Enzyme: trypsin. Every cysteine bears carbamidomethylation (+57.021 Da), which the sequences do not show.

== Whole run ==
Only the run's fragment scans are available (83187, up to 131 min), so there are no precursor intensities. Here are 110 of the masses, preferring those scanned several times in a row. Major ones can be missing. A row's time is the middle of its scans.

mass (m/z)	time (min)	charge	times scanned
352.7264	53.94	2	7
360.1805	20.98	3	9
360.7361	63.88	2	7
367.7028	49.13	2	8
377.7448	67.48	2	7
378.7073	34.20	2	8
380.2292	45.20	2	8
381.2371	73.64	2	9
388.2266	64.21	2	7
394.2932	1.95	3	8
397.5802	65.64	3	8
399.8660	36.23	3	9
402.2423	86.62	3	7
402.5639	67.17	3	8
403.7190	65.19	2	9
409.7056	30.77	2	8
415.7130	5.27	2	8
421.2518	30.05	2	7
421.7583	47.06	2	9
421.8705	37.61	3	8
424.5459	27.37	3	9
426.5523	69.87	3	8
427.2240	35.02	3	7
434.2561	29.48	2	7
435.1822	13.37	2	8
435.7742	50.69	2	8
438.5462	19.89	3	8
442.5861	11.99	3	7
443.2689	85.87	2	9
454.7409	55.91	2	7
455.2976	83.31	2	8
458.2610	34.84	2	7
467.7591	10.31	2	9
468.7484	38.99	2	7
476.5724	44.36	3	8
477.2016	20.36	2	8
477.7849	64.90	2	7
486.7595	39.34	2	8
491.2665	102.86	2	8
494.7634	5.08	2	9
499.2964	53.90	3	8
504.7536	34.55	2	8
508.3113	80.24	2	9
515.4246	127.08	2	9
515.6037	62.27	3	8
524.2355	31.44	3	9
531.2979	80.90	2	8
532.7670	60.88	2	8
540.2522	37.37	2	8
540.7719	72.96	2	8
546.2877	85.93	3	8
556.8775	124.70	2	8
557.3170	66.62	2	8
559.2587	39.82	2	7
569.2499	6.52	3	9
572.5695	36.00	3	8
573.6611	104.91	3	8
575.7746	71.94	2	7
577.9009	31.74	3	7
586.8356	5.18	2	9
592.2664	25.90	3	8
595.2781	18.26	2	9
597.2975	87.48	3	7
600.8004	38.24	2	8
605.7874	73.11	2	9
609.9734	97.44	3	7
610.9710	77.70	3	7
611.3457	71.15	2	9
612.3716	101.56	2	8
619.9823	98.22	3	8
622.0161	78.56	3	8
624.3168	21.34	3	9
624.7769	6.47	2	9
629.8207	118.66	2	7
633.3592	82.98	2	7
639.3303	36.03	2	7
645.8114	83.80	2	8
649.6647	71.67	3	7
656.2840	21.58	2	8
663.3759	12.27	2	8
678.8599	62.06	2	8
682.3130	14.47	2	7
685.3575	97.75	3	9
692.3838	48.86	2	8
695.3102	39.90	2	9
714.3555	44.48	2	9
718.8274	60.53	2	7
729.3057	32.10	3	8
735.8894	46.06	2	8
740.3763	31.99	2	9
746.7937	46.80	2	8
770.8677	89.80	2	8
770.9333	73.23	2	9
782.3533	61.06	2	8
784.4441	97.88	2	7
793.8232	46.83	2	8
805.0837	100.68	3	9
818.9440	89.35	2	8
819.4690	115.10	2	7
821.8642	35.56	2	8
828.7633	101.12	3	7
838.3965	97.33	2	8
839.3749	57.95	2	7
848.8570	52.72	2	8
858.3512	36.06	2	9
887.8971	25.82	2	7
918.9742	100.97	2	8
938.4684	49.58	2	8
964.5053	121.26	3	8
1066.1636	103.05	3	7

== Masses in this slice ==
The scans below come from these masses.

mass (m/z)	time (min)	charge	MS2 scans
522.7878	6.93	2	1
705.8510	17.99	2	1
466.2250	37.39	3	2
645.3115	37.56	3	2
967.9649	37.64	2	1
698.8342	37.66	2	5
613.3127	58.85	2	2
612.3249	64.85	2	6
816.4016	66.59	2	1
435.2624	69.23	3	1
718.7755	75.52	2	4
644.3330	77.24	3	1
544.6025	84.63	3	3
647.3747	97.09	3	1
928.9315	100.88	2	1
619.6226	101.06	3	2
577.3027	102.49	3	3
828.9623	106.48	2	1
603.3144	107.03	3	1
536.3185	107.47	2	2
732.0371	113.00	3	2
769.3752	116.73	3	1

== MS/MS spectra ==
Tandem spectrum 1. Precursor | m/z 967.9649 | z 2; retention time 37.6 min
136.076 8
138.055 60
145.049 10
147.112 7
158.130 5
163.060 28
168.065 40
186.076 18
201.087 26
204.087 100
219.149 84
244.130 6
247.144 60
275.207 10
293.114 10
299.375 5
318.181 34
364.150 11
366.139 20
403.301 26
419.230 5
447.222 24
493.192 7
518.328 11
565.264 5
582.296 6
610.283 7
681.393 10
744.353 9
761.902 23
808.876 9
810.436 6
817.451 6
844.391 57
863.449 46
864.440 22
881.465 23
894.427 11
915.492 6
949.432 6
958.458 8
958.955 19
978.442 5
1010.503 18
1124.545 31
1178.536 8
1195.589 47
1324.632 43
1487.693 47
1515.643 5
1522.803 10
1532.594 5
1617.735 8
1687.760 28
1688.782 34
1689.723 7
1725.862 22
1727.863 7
Ion assignments: 147.11 y1 +K | 275.21 y2 +K | 403.30 y3 +K | 518.33 y4 +D | 681.39 y5 +Y | 810.44 y6 +E | 881.47 y7 +A | 1010.50 y8 +E | 1124.55 y9 +N | 1195.59 y10 +A | 1324.63 y11 +E | 1487.69 y12 +Y | 744.35 y12²⁺ | 808.88 y13²⁺ +E | 1687.76 y14 +A | 844.39 y14²⁺ | 247.14 b2 +FV | 318.18 b3 +A | 447.22 b4 +E | 610.28 b5 +Y | 863.45 y7-H2O | 864.44 y7-NH3 | 219.15 a2 | 419.23 a4 | 958.46 precursor-H2O²⁺ | 958.96 precursor-NH3²⁺ | 201.09 internal AE | 244.13 internal DK | 293.11 internal EY | 364.15 internal AEY | 493.19 internal AEYE | 136.08 Y immonium
Interpretation: FVAEYEANEAEYDKKK at M+1
Confidence in the match: 0.99
Alternatives: none

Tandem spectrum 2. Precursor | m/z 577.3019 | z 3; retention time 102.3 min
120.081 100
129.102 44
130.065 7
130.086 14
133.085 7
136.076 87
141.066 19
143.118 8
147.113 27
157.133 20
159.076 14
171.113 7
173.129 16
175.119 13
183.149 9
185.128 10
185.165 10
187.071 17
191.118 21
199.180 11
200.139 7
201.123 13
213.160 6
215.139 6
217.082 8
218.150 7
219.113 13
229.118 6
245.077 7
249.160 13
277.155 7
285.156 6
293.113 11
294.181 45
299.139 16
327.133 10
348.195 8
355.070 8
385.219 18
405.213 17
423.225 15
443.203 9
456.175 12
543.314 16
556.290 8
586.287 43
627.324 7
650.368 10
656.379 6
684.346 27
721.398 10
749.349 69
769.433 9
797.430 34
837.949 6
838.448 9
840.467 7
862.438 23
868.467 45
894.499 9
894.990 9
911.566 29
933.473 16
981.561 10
Ion assignments: 147.11 y1 +K | 294.18 y2 +F | 423.23 y3 +E | 586.29 y4 +Y | 749.35 y5 +Y | 862.44 y6 +L | 933.47 y7 +A | 443.20 b4 | 556.29 b5 +L | 627.32 b6 +A | 684.35 b7 +G | 797.43 b8 +L | 868.47 b9 +A | 129.10 y1-H2O | 130.09 y1-NH3 | 277.16 y2-NH3 | 405.21 y3-H2O | 769.43 a8 | 840.47 a9 | 141.07 internal TG-H2O | 143.12 internal GL-CO | 157.13 internal LA-CO | 159.08 internal TG | 171.11 internal GL | 185.13 internal LA | 293.11 internal YE | 299.14 internal YY-CO | 327.13 internal YY | 456.18 internal YYE | 120.08 F immonium | 136.08 Y immonium
Interpretation: FTGHLAGLALYYEFK
Confidence in the match: 0.99
Alternatives: none

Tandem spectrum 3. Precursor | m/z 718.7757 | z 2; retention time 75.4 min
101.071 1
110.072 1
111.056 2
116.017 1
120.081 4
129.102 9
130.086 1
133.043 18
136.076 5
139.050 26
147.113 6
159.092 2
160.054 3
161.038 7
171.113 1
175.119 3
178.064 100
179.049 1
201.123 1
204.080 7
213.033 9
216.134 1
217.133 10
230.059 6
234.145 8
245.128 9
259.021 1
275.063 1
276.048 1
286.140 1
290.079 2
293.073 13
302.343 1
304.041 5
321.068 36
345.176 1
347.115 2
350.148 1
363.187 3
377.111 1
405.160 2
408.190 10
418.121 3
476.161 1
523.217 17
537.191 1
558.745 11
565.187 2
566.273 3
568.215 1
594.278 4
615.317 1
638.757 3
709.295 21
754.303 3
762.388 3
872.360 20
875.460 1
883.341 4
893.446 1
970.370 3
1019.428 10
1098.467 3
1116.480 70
Ion assignments: 147.11 y1 +K | 234.15 y2 +S | 363.19 y3 +E | 523.22 y4 +C | 709.30 y5 +W | 872.36 y6 +Y | 1019.43 y7 +F | 1116.48 y8 +P | 558.75 y8²⁺ | 638.76 y9²⁺ +C | 321.07 b2 +CC | 418.12 b3 +P | 565.19 b4 +F | 129.10 y1-H2O | 130.09 y1-NH3 | 216.13 y2-H2O | 345.18 y3-H2O | 1098.47 y8-H2O | 133.04 a1 | 293.07 a2 | 537.19 a4 | 217.13 internal PF-CO | 245.13 internal PF | 290.08 internal CE | 347.12 internal WC | 350.15 internal YW | 377.11 internal CES | 405.16 internal CPF | 408.19 internal PFY | 476.16 internal WCE | 754.30 internal PFYWC | 883.34 internal PFYWCE | 120.08 F immonium | 136.08 Y immonium | 159.09 W immonium
Interpretation: CCPFYWCESK
Confidence in the match: 0.99
Alternatives: none

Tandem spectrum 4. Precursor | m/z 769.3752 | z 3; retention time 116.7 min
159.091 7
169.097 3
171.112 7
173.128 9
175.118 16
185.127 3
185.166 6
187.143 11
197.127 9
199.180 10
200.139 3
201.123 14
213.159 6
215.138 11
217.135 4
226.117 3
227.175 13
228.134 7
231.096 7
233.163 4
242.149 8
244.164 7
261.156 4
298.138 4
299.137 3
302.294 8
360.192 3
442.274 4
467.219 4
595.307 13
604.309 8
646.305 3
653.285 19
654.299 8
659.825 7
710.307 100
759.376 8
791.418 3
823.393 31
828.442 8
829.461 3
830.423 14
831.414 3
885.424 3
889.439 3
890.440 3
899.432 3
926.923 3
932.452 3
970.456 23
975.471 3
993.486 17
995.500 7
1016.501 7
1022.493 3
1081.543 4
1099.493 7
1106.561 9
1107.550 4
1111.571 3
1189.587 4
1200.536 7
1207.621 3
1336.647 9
Ion assignments: 175.12 y1 +R | 467.22 y3 +YE | 653.29 y5 +GE | 710.31 y6 +G | 823.39 y7 +L | 970.46 y8 +F | 1099.49 y9 +E | 1200.54 y10 +T | 646.31 b6 | 759.38 b7 +I | 830.42 b8 +A | 993.49 b9 +Y | 1106.56 b10 +L | 1207.62 b11 +T | 604.31 b11²⁺ | 1336.65 b12 +E | 298.14 b3-H2O | 975.47 b9-H2O | 1189.59 b11-H2O | 595.31 b11-H2O²⁺ | 659.83 b12-H2O²⁺ | 171.11 internal LG | 173.13 internal SL-CO | 185.13 internal IA | 187.14 internal LT-CO | 197.13 internal LT-H2O | 201.12 internal SL | 215.14 internal LT | 228.13 internal LGG | 231.10 internal TE | 233.16 internal FL-CO | 261.16 internal FL
Interpretation: DSLSDKIAYLTEFLGGEYER
Confidence in the match: 0.99
Alternatives: none

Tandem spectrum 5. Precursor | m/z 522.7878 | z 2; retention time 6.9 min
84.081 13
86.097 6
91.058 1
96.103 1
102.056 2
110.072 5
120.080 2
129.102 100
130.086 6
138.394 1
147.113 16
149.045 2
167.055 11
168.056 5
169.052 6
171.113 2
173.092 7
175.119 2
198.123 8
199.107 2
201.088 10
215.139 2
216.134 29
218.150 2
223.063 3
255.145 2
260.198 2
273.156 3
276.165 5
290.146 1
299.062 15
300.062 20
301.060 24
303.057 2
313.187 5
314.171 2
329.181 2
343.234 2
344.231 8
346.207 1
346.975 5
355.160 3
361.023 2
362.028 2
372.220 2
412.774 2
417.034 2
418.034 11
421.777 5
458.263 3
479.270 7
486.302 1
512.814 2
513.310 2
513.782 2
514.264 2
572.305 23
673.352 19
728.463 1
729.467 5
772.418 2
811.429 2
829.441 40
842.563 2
Ion assignments: 147.11 y1 +K | 218.15 y2 +A | 346.21 y3 +Q | 572.31 y5 +PE | 673.35 y6 +T | 772.42 y7 +V | 829.44 y8 +G | 479.27 y9²⁺ +K | 216.13 b2 +SK | 273.16 b3 +G | 372.22 b4 +V | 129.10 y1-H2O | 130.09 y1-NH3 | 329.18 y3-NH3 | 811.43 y8-H2O | 198.12 b2-H2O | 199.11 b2-NH3 | 255.15 b3-H2O | 344.23 a4 | 513.78 precursor-H2O²⁺ | 355.16 internal PEQ | 84.08 K-NH3 immonium | 102.06 E immonium
Interpretation: SKGVTPEQAK
Confidence in the match: 0.99
Alternatives: none

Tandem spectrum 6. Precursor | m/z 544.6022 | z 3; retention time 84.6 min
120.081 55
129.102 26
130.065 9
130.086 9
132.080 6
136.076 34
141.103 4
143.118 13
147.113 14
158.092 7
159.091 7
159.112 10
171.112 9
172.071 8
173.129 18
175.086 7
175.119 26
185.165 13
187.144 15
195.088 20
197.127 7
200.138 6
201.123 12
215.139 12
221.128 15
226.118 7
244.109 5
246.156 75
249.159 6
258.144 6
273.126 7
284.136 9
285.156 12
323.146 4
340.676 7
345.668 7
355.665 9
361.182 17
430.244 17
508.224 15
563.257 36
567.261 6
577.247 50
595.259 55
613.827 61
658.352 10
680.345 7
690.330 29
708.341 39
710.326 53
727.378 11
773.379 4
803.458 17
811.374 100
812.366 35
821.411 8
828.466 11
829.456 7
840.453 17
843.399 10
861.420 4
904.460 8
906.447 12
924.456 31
Ion assignments: 175.12 y1 +R | 246.16 y2 +A | 361.18 y3 +D | 563.26 y4 +W(ox) | 710.33 y5 +F | 355.67 y5²⁺ | 811.37 y6 +T | 924.46 y7 +L | 195.09 b2 +GH | 323.15 b4 +GA | 508.22 b7 +GGA | 595.26 b8 +S | 708.34 b9 +I | 158.09 y1-NH3 | 273.13 y4-H2O²⁺ | 906.45 y7-H2O | 577.25 b8-H2O | 690.33 b9-H2O | 345.67 b9-H2O²⁺ | 904.46 b11-H2O | 567.26 a8 | 680.35 a9 | 173.13 internal SI-CO | 187.14 internal LT-CO | 197.13 internal LT-H2O | 201.12 internal SI | 215.14 internal LT | 120.08 F immonium | 159.09 W immonium
Interpretation: GHGAGGASILTFW(ox)DAR
Confidence in the match: 0.90
Alternatives: none

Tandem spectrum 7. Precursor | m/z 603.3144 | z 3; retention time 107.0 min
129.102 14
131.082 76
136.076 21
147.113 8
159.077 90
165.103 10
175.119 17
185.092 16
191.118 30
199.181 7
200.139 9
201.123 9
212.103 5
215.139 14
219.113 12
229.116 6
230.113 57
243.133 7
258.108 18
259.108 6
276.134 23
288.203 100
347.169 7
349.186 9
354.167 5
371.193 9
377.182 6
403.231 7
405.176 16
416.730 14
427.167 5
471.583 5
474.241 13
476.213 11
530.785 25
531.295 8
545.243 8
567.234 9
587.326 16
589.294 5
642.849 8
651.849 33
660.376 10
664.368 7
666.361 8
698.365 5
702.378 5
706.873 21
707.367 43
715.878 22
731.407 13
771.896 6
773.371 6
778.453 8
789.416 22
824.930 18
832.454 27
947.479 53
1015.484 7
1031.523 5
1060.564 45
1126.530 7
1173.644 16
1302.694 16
Ion assignments: 175.12 y1 +R | 288.20 y2 +L | 403.23 y3 +D | 731.41 y6 +AEK | 832.45 y7 +T | 416.73 y7²⁺ | 947.48 y8 +D | 474.24 y8²⁺ | 1060.56 y9 +I | 530.79 y9²⁺ | 1173.64 y10 +I | 587.33 y10²⁺ | 1302.69 y11 +E | 651.85 y11²⁺ | 715.88 y12²⁺ +Q | 789.42 y13²⁺ +F | 824.93 y14²⁺ +A | 159.08 b2 +SA | 230.11 b3 +A | 377.18 b4 +F | 642.85 y11-H2O²⁺ | 706.87 y12-H2O²⁺ | 707.37 y12-NH3²⁺ | 212.10 b3-H2O | 131.08 a2 | 349.19 a4 | 191.12 internal AF-CO | 201.12 internal ID-CO | 215.14 internal EI-CO | 219.11 internal AF | 229.12 internal ID | 243.13 internal EI | 258.11 internal QE | 276.13 internal FQ | 347.17 internal AFQ | 371.19 internal QEI | 405.18 internal FQE | 476.21 internal AFQE
Interpretation: SAAFQEIIDTAEKDLR at M+1
Confidence in the match: 0.99
Alternatives: none

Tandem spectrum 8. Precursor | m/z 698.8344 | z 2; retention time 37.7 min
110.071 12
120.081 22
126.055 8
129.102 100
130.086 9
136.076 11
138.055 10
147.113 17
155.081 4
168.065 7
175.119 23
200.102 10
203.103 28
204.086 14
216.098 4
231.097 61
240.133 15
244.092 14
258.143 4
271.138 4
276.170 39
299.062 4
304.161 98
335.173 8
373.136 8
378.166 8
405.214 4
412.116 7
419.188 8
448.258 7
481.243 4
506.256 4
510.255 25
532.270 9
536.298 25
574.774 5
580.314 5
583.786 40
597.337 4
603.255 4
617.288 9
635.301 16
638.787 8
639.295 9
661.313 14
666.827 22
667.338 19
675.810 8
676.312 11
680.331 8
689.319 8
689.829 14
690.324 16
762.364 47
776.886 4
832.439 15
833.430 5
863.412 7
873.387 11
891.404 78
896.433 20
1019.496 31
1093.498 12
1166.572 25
Ion assignments: 175.12 y1 +R | 304.16 y2 +E | 419.19 y3 +D | 532.27 y4 +L | 661.31 y5 +E | 762.36 y6 +T | 891.40 y7 +E | 1019.50 y8 +K | 510.26 y8²⁺ | 1166.57 y9 +F | 583.79 y9²⁺ | 231.10 b2 +TE | 378.17 b3 +F | 506.26 b4 +K | 635.30 b5 +E | 1093.50 b9 | 873.39 y7-H2O | 574.77 y9-H2O²⁺ | 639.30 y10-H2O²⁺ | 617.29 b5-H2O | 603.26 b10-NH3²⁺ | 203.10 a2 | 689.83 precursor-H2O²⁺ | 690.32 precursor-NH3²⁺ | 240.13 internal KE-H2O | 258.14 internal KE | 276.17 internal FK | 405.21 internal EFK | 120.08 F immonium
Interpretation: TEFKETELDER
Confidence in the match: 0.99
Alternatives: none

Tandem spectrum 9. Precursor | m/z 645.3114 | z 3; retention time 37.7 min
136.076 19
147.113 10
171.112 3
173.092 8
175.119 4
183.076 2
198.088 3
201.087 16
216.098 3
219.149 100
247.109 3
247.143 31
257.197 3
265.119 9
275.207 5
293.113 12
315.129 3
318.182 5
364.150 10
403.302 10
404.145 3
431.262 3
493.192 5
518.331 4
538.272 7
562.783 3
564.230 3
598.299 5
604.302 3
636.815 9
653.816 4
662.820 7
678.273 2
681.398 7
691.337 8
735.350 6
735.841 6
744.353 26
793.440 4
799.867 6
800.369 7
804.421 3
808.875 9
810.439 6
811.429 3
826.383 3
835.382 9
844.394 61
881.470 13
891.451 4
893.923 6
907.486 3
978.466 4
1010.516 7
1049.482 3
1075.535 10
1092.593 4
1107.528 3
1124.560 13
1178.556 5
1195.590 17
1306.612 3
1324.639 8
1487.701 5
Ion assignments: 147.11 y1 +K | 275.21 y2 +K | 403.30 y3 +K | 518.33 y4 +D | 681.40 y5 +Y | 810.44 y6 +E | 881.47 y7 +A | 1010.52 y8 +E | 1124.56 y9 +N | 562.78 y9²⁺ | 1195.59 y10 +A | 598.30 y10²⁺ | 1324.64 y11 +E | 662.82 y11²⁺ | 1487.70 y12 +Y | 744.35 y12²⁺ | 808.88 y13²⁺ +E | 844.39 y14²⁺ +A | 893.92 y15²⁺ +V | 247.14 b2 +FV | 318.18 b3 +A | 257.20 y2-H2O | 1107.53 y9-NH3 | 1178.56 y10-NH3 | 1306.61 y11-H2O | 653.82 y11-H2O²⁺ | 735.35 y12-H2O²⁺ | 735.84 y12-NH3²⁺ | 799.87 y13-H2O²⁺ | 800.37 y13-NH3²⁺ | 835.38 y14-H2O²⁺ | 219.15 a2 | 171.11 internal VA | 173.09 internal AE-CO | 183.08 internal AE-H2O | 201.09 internal AE | 265.12 internal EY-CO | 293.11 internal EY | 315.13 internal EAN | 364.15 internal AEY | 493.19 internal AEYE | 136.08 Y immonium
Interpretation: FVAEYEANEAEYDKKK
Confidence in the match: 0.99
Alternatives: none

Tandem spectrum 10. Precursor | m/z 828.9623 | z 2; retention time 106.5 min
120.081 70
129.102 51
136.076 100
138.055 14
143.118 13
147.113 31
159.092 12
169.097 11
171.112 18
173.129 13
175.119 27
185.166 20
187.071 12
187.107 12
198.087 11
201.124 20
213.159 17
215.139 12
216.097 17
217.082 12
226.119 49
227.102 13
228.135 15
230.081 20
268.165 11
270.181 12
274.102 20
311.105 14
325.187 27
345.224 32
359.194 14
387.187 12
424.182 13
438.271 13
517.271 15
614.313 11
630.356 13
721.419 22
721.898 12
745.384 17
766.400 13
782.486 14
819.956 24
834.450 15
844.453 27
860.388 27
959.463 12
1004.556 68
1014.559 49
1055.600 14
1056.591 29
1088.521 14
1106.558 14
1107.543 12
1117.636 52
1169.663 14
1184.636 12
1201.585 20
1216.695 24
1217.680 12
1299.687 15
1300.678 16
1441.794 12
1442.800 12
Ion assignments: 175.12 y1 +R | 345.22 y3 +GI | 834.45 y7 | 1004.56 y9 +GL | 1117.64 y10 +L | 1216.70 y11 +V | 1441.79 y13 +PQ | 721.42 y13²⁺ | 216.10 b2 +QS | 198.09 b2-H2O | 424.18 b4-NH3 | 819.96 precursor-H2O²⁺ | 270.18 internal VLG | 325.19 internal PQV | 438.27 internal PQVL | 120.08 F immonium | 1442.80 y13 iso1
Interpretation: QSPQVLGLQFVDGIR
Confidence in the match: 0.90
Alternatives: none

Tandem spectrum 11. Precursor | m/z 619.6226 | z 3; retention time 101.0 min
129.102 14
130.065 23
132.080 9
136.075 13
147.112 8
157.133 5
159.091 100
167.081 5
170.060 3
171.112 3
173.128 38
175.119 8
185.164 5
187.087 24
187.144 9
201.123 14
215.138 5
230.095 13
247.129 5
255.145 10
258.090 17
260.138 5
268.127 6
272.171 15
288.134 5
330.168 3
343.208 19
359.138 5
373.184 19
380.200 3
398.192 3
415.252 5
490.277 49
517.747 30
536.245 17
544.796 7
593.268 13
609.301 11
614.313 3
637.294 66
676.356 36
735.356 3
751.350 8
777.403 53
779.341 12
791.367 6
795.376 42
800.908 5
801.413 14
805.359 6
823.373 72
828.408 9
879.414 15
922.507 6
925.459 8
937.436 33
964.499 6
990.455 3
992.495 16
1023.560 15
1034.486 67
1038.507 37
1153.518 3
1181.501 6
Ion assignments: 175.12 y1 +R | 272.17 y2 +P | 343.21 y3 +A | 490.28 y4 +F | 676.36 y5 +W | 777.40 y6 +T | 937.44 y7 +C | 1034.49 y8 +P | 517.75 y8²⁺ | 373.18 b3 +RTD | 536.25 b4 +Y | 637.29 b5 +T | 823.37 b6 +W | 1181.50 b9 +PCT | 255.15 y2-NH3 | 330.17 y5-NH3²⁺ | 380.20 y6-H2O²⁺ | 805.36 b6-H2O | 609.30 a5 | 795.38 a6 | 230.10 internal PC-CO | 258.09 internal PC | 260.14 internal TW-CO | 288.13 internal TW | 359.14 internal PCT | 136.08 Y immonium | 159.09 W immonium
Interpretation: RTDYTWPCTWFAPR
Confidence in the match: 0.99
Alternatives: none

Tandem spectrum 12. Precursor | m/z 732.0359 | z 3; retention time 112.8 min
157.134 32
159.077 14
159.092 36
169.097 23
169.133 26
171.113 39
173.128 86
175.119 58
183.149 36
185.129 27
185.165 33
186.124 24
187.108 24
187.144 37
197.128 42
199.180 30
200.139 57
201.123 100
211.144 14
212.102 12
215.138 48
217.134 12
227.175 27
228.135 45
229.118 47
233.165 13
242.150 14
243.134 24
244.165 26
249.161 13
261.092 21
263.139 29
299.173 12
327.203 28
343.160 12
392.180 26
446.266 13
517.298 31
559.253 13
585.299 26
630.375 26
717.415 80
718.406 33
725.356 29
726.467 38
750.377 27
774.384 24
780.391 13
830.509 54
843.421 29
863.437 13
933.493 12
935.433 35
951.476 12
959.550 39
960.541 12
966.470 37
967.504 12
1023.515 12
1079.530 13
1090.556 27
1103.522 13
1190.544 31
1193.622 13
Ion assignments: 446.27 y4 | 517.30 y5 +A | 630.38 y6 +L | 717.42 y7 +S | 830.51 y8 +I | 959.55 y9 +E | 201.12 b2 +SI | 935.43 b8 | 1103.52 b10 +PA | 173.13 a2 | 392.18 internal VEY
Interpretation: SIVEYVEDPAMEISLADALK at M+1
Confidence in the match: 0.90
Alternatives: none

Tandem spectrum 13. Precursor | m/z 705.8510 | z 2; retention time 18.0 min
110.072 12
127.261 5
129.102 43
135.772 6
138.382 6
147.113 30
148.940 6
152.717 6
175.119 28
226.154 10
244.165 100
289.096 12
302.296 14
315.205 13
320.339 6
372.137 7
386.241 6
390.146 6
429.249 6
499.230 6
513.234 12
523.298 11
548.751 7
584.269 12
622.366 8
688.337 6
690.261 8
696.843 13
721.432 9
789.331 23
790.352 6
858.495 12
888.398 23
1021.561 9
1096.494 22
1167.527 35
Ion assignments: 147.11 y1 +K | 244.17 y2 +P | 315.21 y3 +A | 386.24 y4 +A | 523.30 y5 +H | 622.37 y6 +V | 721.43 y7 +V | 858.50 y8 +H | 1021.56 y9 +Y | 289.10 b3 +CGA | 390.15 b4 +T | 690.26 b6 +YH | 789.33 b7 +V | 888.40 b8 +V | 513.23 b9²⁺ +H | 1096.49 b10 +A | 548.75 b10²⁺ | 1167.53 b11 +A | 584.27 b11²⁺ | 129.10 y1-H2O | 226.15 y2-H2O | 372.14 b4-H2O | 696.84 precursor-H2O²⁺ | 110.07 H immonium
Interpretation: CGATYHVVHAAPK
Confidence in the match: 0.99
Alternatives: none

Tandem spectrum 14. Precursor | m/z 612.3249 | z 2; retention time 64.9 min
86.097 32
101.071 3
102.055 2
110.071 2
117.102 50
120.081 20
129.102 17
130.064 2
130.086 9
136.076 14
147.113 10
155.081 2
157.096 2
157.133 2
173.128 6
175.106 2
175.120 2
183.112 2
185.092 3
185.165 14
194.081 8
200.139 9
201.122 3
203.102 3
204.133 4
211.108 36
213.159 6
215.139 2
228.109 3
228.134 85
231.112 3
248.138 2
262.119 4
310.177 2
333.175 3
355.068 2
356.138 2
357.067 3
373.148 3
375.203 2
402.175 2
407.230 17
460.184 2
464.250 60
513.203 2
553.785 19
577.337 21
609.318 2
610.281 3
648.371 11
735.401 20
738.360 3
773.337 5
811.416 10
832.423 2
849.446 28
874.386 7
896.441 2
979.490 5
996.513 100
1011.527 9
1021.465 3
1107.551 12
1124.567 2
Ion assignments: 147.11 y1 +K | 310.18 y2 +Y | 407.23 y3 +P | 464.25 y4 +G | 577.34 y5 +I | 648.37 y6 +A | 735.40 y7 +S | 849.45 y8 +N | 996.51 y9 +F | 1124.57 y10 +Q | 228.13 b2 +VQ | 375.20 b3 +F | 129.10 y1-H2O | 130.09 y1-NH3 | 832.42 y8-NH3 | 979.49 y9-NH3 | 1107.55 y10-NH3 | 553.79 y10-H2O²⁺ | 211.11 b2-NH3 | 200.14 a2 | 155.08 internal GP | 262.12 internal FN | 86.10 L/I immonium | 101.07 Q immonium | 120.08 F immonium | 136.08 Y immonium
Interpretation: VQFNSAIGPYK
Confidence in the match: 0.99
Alternatives: none

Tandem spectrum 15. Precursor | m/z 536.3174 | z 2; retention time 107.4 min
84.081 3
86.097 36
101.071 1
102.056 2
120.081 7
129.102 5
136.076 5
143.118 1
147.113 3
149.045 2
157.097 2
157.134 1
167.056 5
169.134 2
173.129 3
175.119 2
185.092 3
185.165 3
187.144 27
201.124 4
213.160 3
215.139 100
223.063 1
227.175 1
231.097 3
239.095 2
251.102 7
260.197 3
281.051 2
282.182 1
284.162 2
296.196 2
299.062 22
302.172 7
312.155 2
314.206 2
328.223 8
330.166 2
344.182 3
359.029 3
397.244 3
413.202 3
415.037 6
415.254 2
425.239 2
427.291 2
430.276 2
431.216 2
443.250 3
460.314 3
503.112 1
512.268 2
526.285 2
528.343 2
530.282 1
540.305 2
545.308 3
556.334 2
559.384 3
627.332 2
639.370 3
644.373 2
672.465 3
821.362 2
Ion assignments: 302.17 y3 +SPV | 415.25 y4 +L | 215.14 b2 +TI | 328.22 b3 +I | 427.29 b4 +V | 528.34 b5 +T | 284.16 y3-H2O | 397.24 y4-H2O | 526.29 y5-H2O | 627.33 y6-H2O | 639.37 b6-H2O | 187.14 a2 | 157.10 internal SP-CO | 173.13 internal VT-CO | 185.09 internal SP | 185.17 internal IV-CO | 201.12 internal VT | 213.16 internal IV | 227.18 internal II | 231.10 internal TE | 296.20 internal IVT-H2O | 312.16 internal VTE-H2O | 314.21 internal IVT | 330.17 internal VTE | 344.18 internal TEL | 431.22 internal TELS | 443.25 internal IVTE | 86.10 L/I immonium | 102.06 E immonium
Interpretation: TIIVTELSPV
Confidence in the match: 0.99
Alternatives: none

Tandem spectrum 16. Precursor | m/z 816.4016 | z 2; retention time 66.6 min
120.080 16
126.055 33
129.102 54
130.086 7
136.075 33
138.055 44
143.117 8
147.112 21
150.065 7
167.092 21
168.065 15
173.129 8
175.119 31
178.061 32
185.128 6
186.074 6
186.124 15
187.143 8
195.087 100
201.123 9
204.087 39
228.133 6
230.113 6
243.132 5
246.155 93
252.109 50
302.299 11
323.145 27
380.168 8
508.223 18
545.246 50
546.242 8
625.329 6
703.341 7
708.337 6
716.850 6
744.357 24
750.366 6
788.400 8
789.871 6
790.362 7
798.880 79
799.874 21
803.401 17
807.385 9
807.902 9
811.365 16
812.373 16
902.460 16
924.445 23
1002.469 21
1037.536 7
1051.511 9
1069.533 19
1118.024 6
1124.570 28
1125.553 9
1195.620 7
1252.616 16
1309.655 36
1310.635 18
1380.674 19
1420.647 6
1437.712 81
Same neutral mass as scan 6, in a different charge state, but 18 min earlier. Recurring here: that scan's b2, b4, b7, b9, y1, y2, y6 and y7.
Ion assignments: 175.12 y1 +R | 246.16 y2 +A | 811.37 y6 | 924.45 y7 +L | 1037.54 y8 +I | 1124.57 y9 +S | 1195.62 y10 +A | 1252.62 y11 +G | 1309.66 y12 +G | 1380.67 y13 +A | 1437.71 y14 +G | 195.09 b2 +GH | 252.11 b3 +G | 323.15 b4 +A | 380.17 b5 +G | 508.22 b7 +GA | 708.34 b9 +SI | 1069.53 b12 +LTF | 545.25 y4-H2O | 803.40 b10-H2O | 167.09 a2 | 807.39 precursor-H2O²⁺ | 807.90 precursor-NH3²⁺ | 173.13 internal SI-CO | 201.12 internal SI | 120.08 F immonium | 812.37 y6 iso1
Interpretation: GHGAGGASILTFW(ox)DAR
Confidence in the match: 0.75
Alternatives: none

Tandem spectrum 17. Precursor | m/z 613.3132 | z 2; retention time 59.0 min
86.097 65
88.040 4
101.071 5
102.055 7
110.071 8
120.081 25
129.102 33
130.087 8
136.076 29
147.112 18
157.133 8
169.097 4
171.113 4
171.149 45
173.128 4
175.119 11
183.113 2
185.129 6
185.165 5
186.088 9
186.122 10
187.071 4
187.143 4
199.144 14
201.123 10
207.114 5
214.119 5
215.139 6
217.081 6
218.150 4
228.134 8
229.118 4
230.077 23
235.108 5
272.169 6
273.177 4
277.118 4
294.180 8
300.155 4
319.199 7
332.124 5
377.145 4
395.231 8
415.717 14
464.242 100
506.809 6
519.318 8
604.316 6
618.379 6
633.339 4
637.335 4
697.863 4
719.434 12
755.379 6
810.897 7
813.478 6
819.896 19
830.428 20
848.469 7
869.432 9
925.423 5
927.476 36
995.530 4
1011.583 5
Ion assignments: none
Interpretation: no reliable match

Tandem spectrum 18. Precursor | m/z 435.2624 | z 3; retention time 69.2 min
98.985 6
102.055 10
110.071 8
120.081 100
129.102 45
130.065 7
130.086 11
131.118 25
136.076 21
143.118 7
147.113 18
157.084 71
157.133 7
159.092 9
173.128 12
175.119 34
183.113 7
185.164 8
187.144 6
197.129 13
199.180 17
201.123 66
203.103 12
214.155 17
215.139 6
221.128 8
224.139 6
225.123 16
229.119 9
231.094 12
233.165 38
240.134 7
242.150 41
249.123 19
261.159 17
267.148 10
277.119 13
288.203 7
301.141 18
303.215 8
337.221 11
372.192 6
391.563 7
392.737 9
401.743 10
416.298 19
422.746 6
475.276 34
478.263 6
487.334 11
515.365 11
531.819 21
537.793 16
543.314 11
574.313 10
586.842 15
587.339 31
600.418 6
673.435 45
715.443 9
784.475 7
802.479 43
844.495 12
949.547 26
Ion assignments: 175.12 y1 +R | 303.22 y2 +K | 416.30 y3 +L | 515.37 y4 +V | 673.44 y6 +GT | 337.22 y6²⁺ | 802.48 y7 +E | 401.74 y7²⁺ | 949.55 y8 +F | 475.28 y8²⁺ | 531.82 y9²⁺ +I | 242.15 b2 +IQ | 392.74 y7-H2O²⁺ | 586.84 y10-H2O²⁺ | 587.34 y10-NH3²⁺ | 224.14 b2-H2O | 225.12 b2-NH3 | 214.16 a2 | 173.13 internal TV-CO | 183.11 internal TV-H2O | 201.12 internal TV | 233.17 internal IF-CO | 249.12 internal FE-CO | 261.16 internal IF | 277.12 internal FE | 102.06 E immonium | 120.08 F immonium
Interpretation: IQIFEGTVLKR
Confidence in the match: 0.99
Alternatives: none

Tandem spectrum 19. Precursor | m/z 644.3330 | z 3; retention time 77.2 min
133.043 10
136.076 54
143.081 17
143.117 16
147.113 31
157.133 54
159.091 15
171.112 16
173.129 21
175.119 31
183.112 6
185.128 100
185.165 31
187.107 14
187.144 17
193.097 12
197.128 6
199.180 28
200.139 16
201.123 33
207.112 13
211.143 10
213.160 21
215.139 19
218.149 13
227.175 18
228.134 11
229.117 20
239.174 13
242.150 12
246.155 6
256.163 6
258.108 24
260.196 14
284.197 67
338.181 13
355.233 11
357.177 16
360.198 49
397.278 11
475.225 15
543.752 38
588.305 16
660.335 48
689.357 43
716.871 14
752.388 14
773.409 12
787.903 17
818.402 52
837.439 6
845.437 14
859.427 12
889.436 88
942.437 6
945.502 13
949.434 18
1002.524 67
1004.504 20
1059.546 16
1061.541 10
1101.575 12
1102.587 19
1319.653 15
Ion assignments: 147.11 y1 +K | 218.15 y2 +A | 845.44 y7 | 1059.55 y9 +DV | 1319.65 y11 +PY | 660.34 y11²⁺ | 716.87 y12²⁺ +L | 752.39 y13²⁺ +A | 787.90 y14²⁺ +A | 837.44 y15²⁺ +V | 143.08 b2 +AA | 258.11 b3 +D | 357.18 b4 +V | 200.14 y2-H2O | 201.12 y2-NH3 | 242.15 internal VAA | 256.16 internal AAL | 355.23 internal VAAL | 136.08 Y immonium
Interpretation: AADVAALPYDVVNREEAK
Confidence in the match: 0.99
Alternatives: none

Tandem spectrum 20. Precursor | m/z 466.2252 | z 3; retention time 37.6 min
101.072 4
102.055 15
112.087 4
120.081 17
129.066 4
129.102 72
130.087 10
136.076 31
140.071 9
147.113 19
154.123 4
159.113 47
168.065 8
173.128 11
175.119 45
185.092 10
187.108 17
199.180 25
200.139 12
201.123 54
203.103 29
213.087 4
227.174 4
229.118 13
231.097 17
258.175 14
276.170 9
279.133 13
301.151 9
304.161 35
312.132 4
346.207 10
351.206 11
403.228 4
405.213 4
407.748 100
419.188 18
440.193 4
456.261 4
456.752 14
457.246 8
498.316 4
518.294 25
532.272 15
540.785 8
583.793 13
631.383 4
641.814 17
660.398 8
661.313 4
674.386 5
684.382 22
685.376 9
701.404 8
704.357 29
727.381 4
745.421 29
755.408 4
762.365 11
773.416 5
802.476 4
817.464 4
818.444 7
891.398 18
The same neutral mass as scan 8, at another charge and at about the same time. Recurring here: scan 8's y1, y2, y3, y4, y5, y6, y7 and y9²⁺.
Ion assignments: 175.12 y1 +R | 304.16 y2 +E | 419.19 y3 +D | 532.27 y4 +L | 661.31 y5 +E | 762.37 y6 +T | 891.40 y7 +E | 583.79 y9²⁺ +FK | 231.10 b2 +TE | 213.09 b2-H2O | 203.10 a2 | 405.21 internal EFK | 102.06 E immonium | 112.09 R-NH3 immonium | 120.08 F immonium
Interpretation: TEFKETELDER
Confidence in the match: 0.99
Alternatives: none

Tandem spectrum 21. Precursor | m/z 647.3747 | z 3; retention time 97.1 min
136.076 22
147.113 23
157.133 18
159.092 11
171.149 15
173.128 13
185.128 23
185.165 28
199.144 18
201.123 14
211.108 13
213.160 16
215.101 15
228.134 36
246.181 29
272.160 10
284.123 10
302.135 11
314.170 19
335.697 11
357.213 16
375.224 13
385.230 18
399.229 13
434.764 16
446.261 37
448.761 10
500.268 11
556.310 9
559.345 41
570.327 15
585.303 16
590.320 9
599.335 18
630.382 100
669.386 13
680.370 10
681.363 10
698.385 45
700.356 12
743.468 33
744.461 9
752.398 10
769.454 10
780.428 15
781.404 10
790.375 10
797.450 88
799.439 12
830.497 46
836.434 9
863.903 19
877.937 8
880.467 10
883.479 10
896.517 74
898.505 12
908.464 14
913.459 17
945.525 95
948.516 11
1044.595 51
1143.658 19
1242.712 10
Ion assignments: 147.11 y1 +K | 246.18 y2 +V | 375.22 y3 +E | 446.26 y4 +A | 559.35 y5 +L | 630.38 y6 +A | 743.47 y7 +L | 830.50 y8 +S | 945.53 y9 +D | 1044.60 y10 +V | 1143.66 y11 +V | 228.13 b2 +VQ | 585.30 b5 +DNK | 698.39 b6 +L | 797.45 b7 +V | 399.23 b7²⁺ | 896.52 b8 +V | 448.76 b8²⁺ | 599.34 b11²⁺ +VDS | 357.21 y3-H2O | 211.11 b2-NH3 | 680.37 b6-H2O | 681.36 b6-NH3 | 780.43 b7-NH3 | 590.32 b11-H2O²⁺ | 769.45 a7 | 157.13 internal LA-CO | 171.15 internal VV-CO | 173.13 internal SL-CO | 185.13 internal LA | 185.17 internal LV-CO | 199.14 internal VV | 201.12 internal SL | 213.16 internal LV | 215.10 internal VD | 272.16 internal SLA | 284.12 internal VDS-H2O | 302.14 internal VDS | 314.17 internal VVD
Interpretation: VQDNKLVVVDSLALAEVK
Confidence in the match: 0.99
Alternatives: none

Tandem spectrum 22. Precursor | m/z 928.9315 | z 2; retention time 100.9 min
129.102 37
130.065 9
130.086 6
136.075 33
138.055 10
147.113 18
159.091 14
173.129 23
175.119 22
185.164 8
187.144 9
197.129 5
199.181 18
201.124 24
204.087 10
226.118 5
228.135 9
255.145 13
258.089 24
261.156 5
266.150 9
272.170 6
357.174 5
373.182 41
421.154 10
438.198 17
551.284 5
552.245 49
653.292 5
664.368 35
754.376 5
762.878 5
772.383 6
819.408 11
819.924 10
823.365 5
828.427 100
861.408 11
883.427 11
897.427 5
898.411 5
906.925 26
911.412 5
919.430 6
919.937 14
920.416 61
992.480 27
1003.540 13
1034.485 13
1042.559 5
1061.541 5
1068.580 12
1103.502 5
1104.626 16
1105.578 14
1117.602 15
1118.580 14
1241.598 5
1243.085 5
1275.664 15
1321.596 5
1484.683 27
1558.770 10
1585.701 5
The same neutral mass as scan 11, in a different charge state and at about the same time. Recurring here: scan 11's b3, b6, y1, y2 and y8.
Ion assignments: 175.12 y1 +R | 272.17 y2 +P | 1034.49 y8 | 1321.60 y10 +TW | 1484.68 y11 +Y | 373.18 b3 +RTD | 823.37 b6 +YTW | 920.42 b7 +P | 1585.70 b12 | 255.15 y2-NH3 | 919.43 y7-H2O | 919.94 precursor-H2O²⁺ | 136.08 Y immonium | 159.09 W immonium
Interpretation: RTDYTWPCTWFAPR
Confidence in the match: 0.90
Alternatives: none

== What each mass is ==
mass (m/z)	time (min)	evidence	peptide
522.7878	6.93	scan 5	SKGVTPEQAK
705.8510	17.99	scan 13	CGATYHVVHAAPK
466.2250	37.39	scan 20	TEFKETELDER
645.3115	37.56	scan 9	FVAEYEANEAEYDKKK
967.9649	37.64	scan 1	FVAEYEANEAEYDKKK at M+1
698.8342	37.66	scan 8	TEFKETELDER
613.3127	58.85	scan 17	no label
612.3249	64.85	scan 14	VQFNSAIGPYK
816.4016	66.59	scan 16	GHGAGGASILTFW(ox)DAR (uncertain)
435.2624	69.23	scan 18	IQIFEGTVLKR
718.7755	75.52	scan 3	CCPFYWCESK
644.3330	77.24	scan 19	AADVAALPYDVVNREEAK
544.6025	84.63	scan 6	GHGAGGASILTFW(ox)DAR
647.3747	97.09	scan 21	VQDNKLVVVDSLALAEVK
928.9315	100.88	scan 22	RTDYTWPCTWFAPR
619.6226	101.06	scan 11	RTDYTWPCTWFAPR
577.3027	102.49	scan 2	FTGHLAGLALYYEFK
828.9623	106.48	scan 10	QSPQVLGLQFVDGIR
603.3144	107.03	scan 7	SAAFQEIIDTAEKDLR at M+1
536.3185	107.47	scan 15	TIIVTELSPV
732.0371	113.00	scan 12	SIVEYVEDPAMEISLADALK at M+1
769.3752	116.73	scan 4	DSLSDKIAYLTEFLGGEYER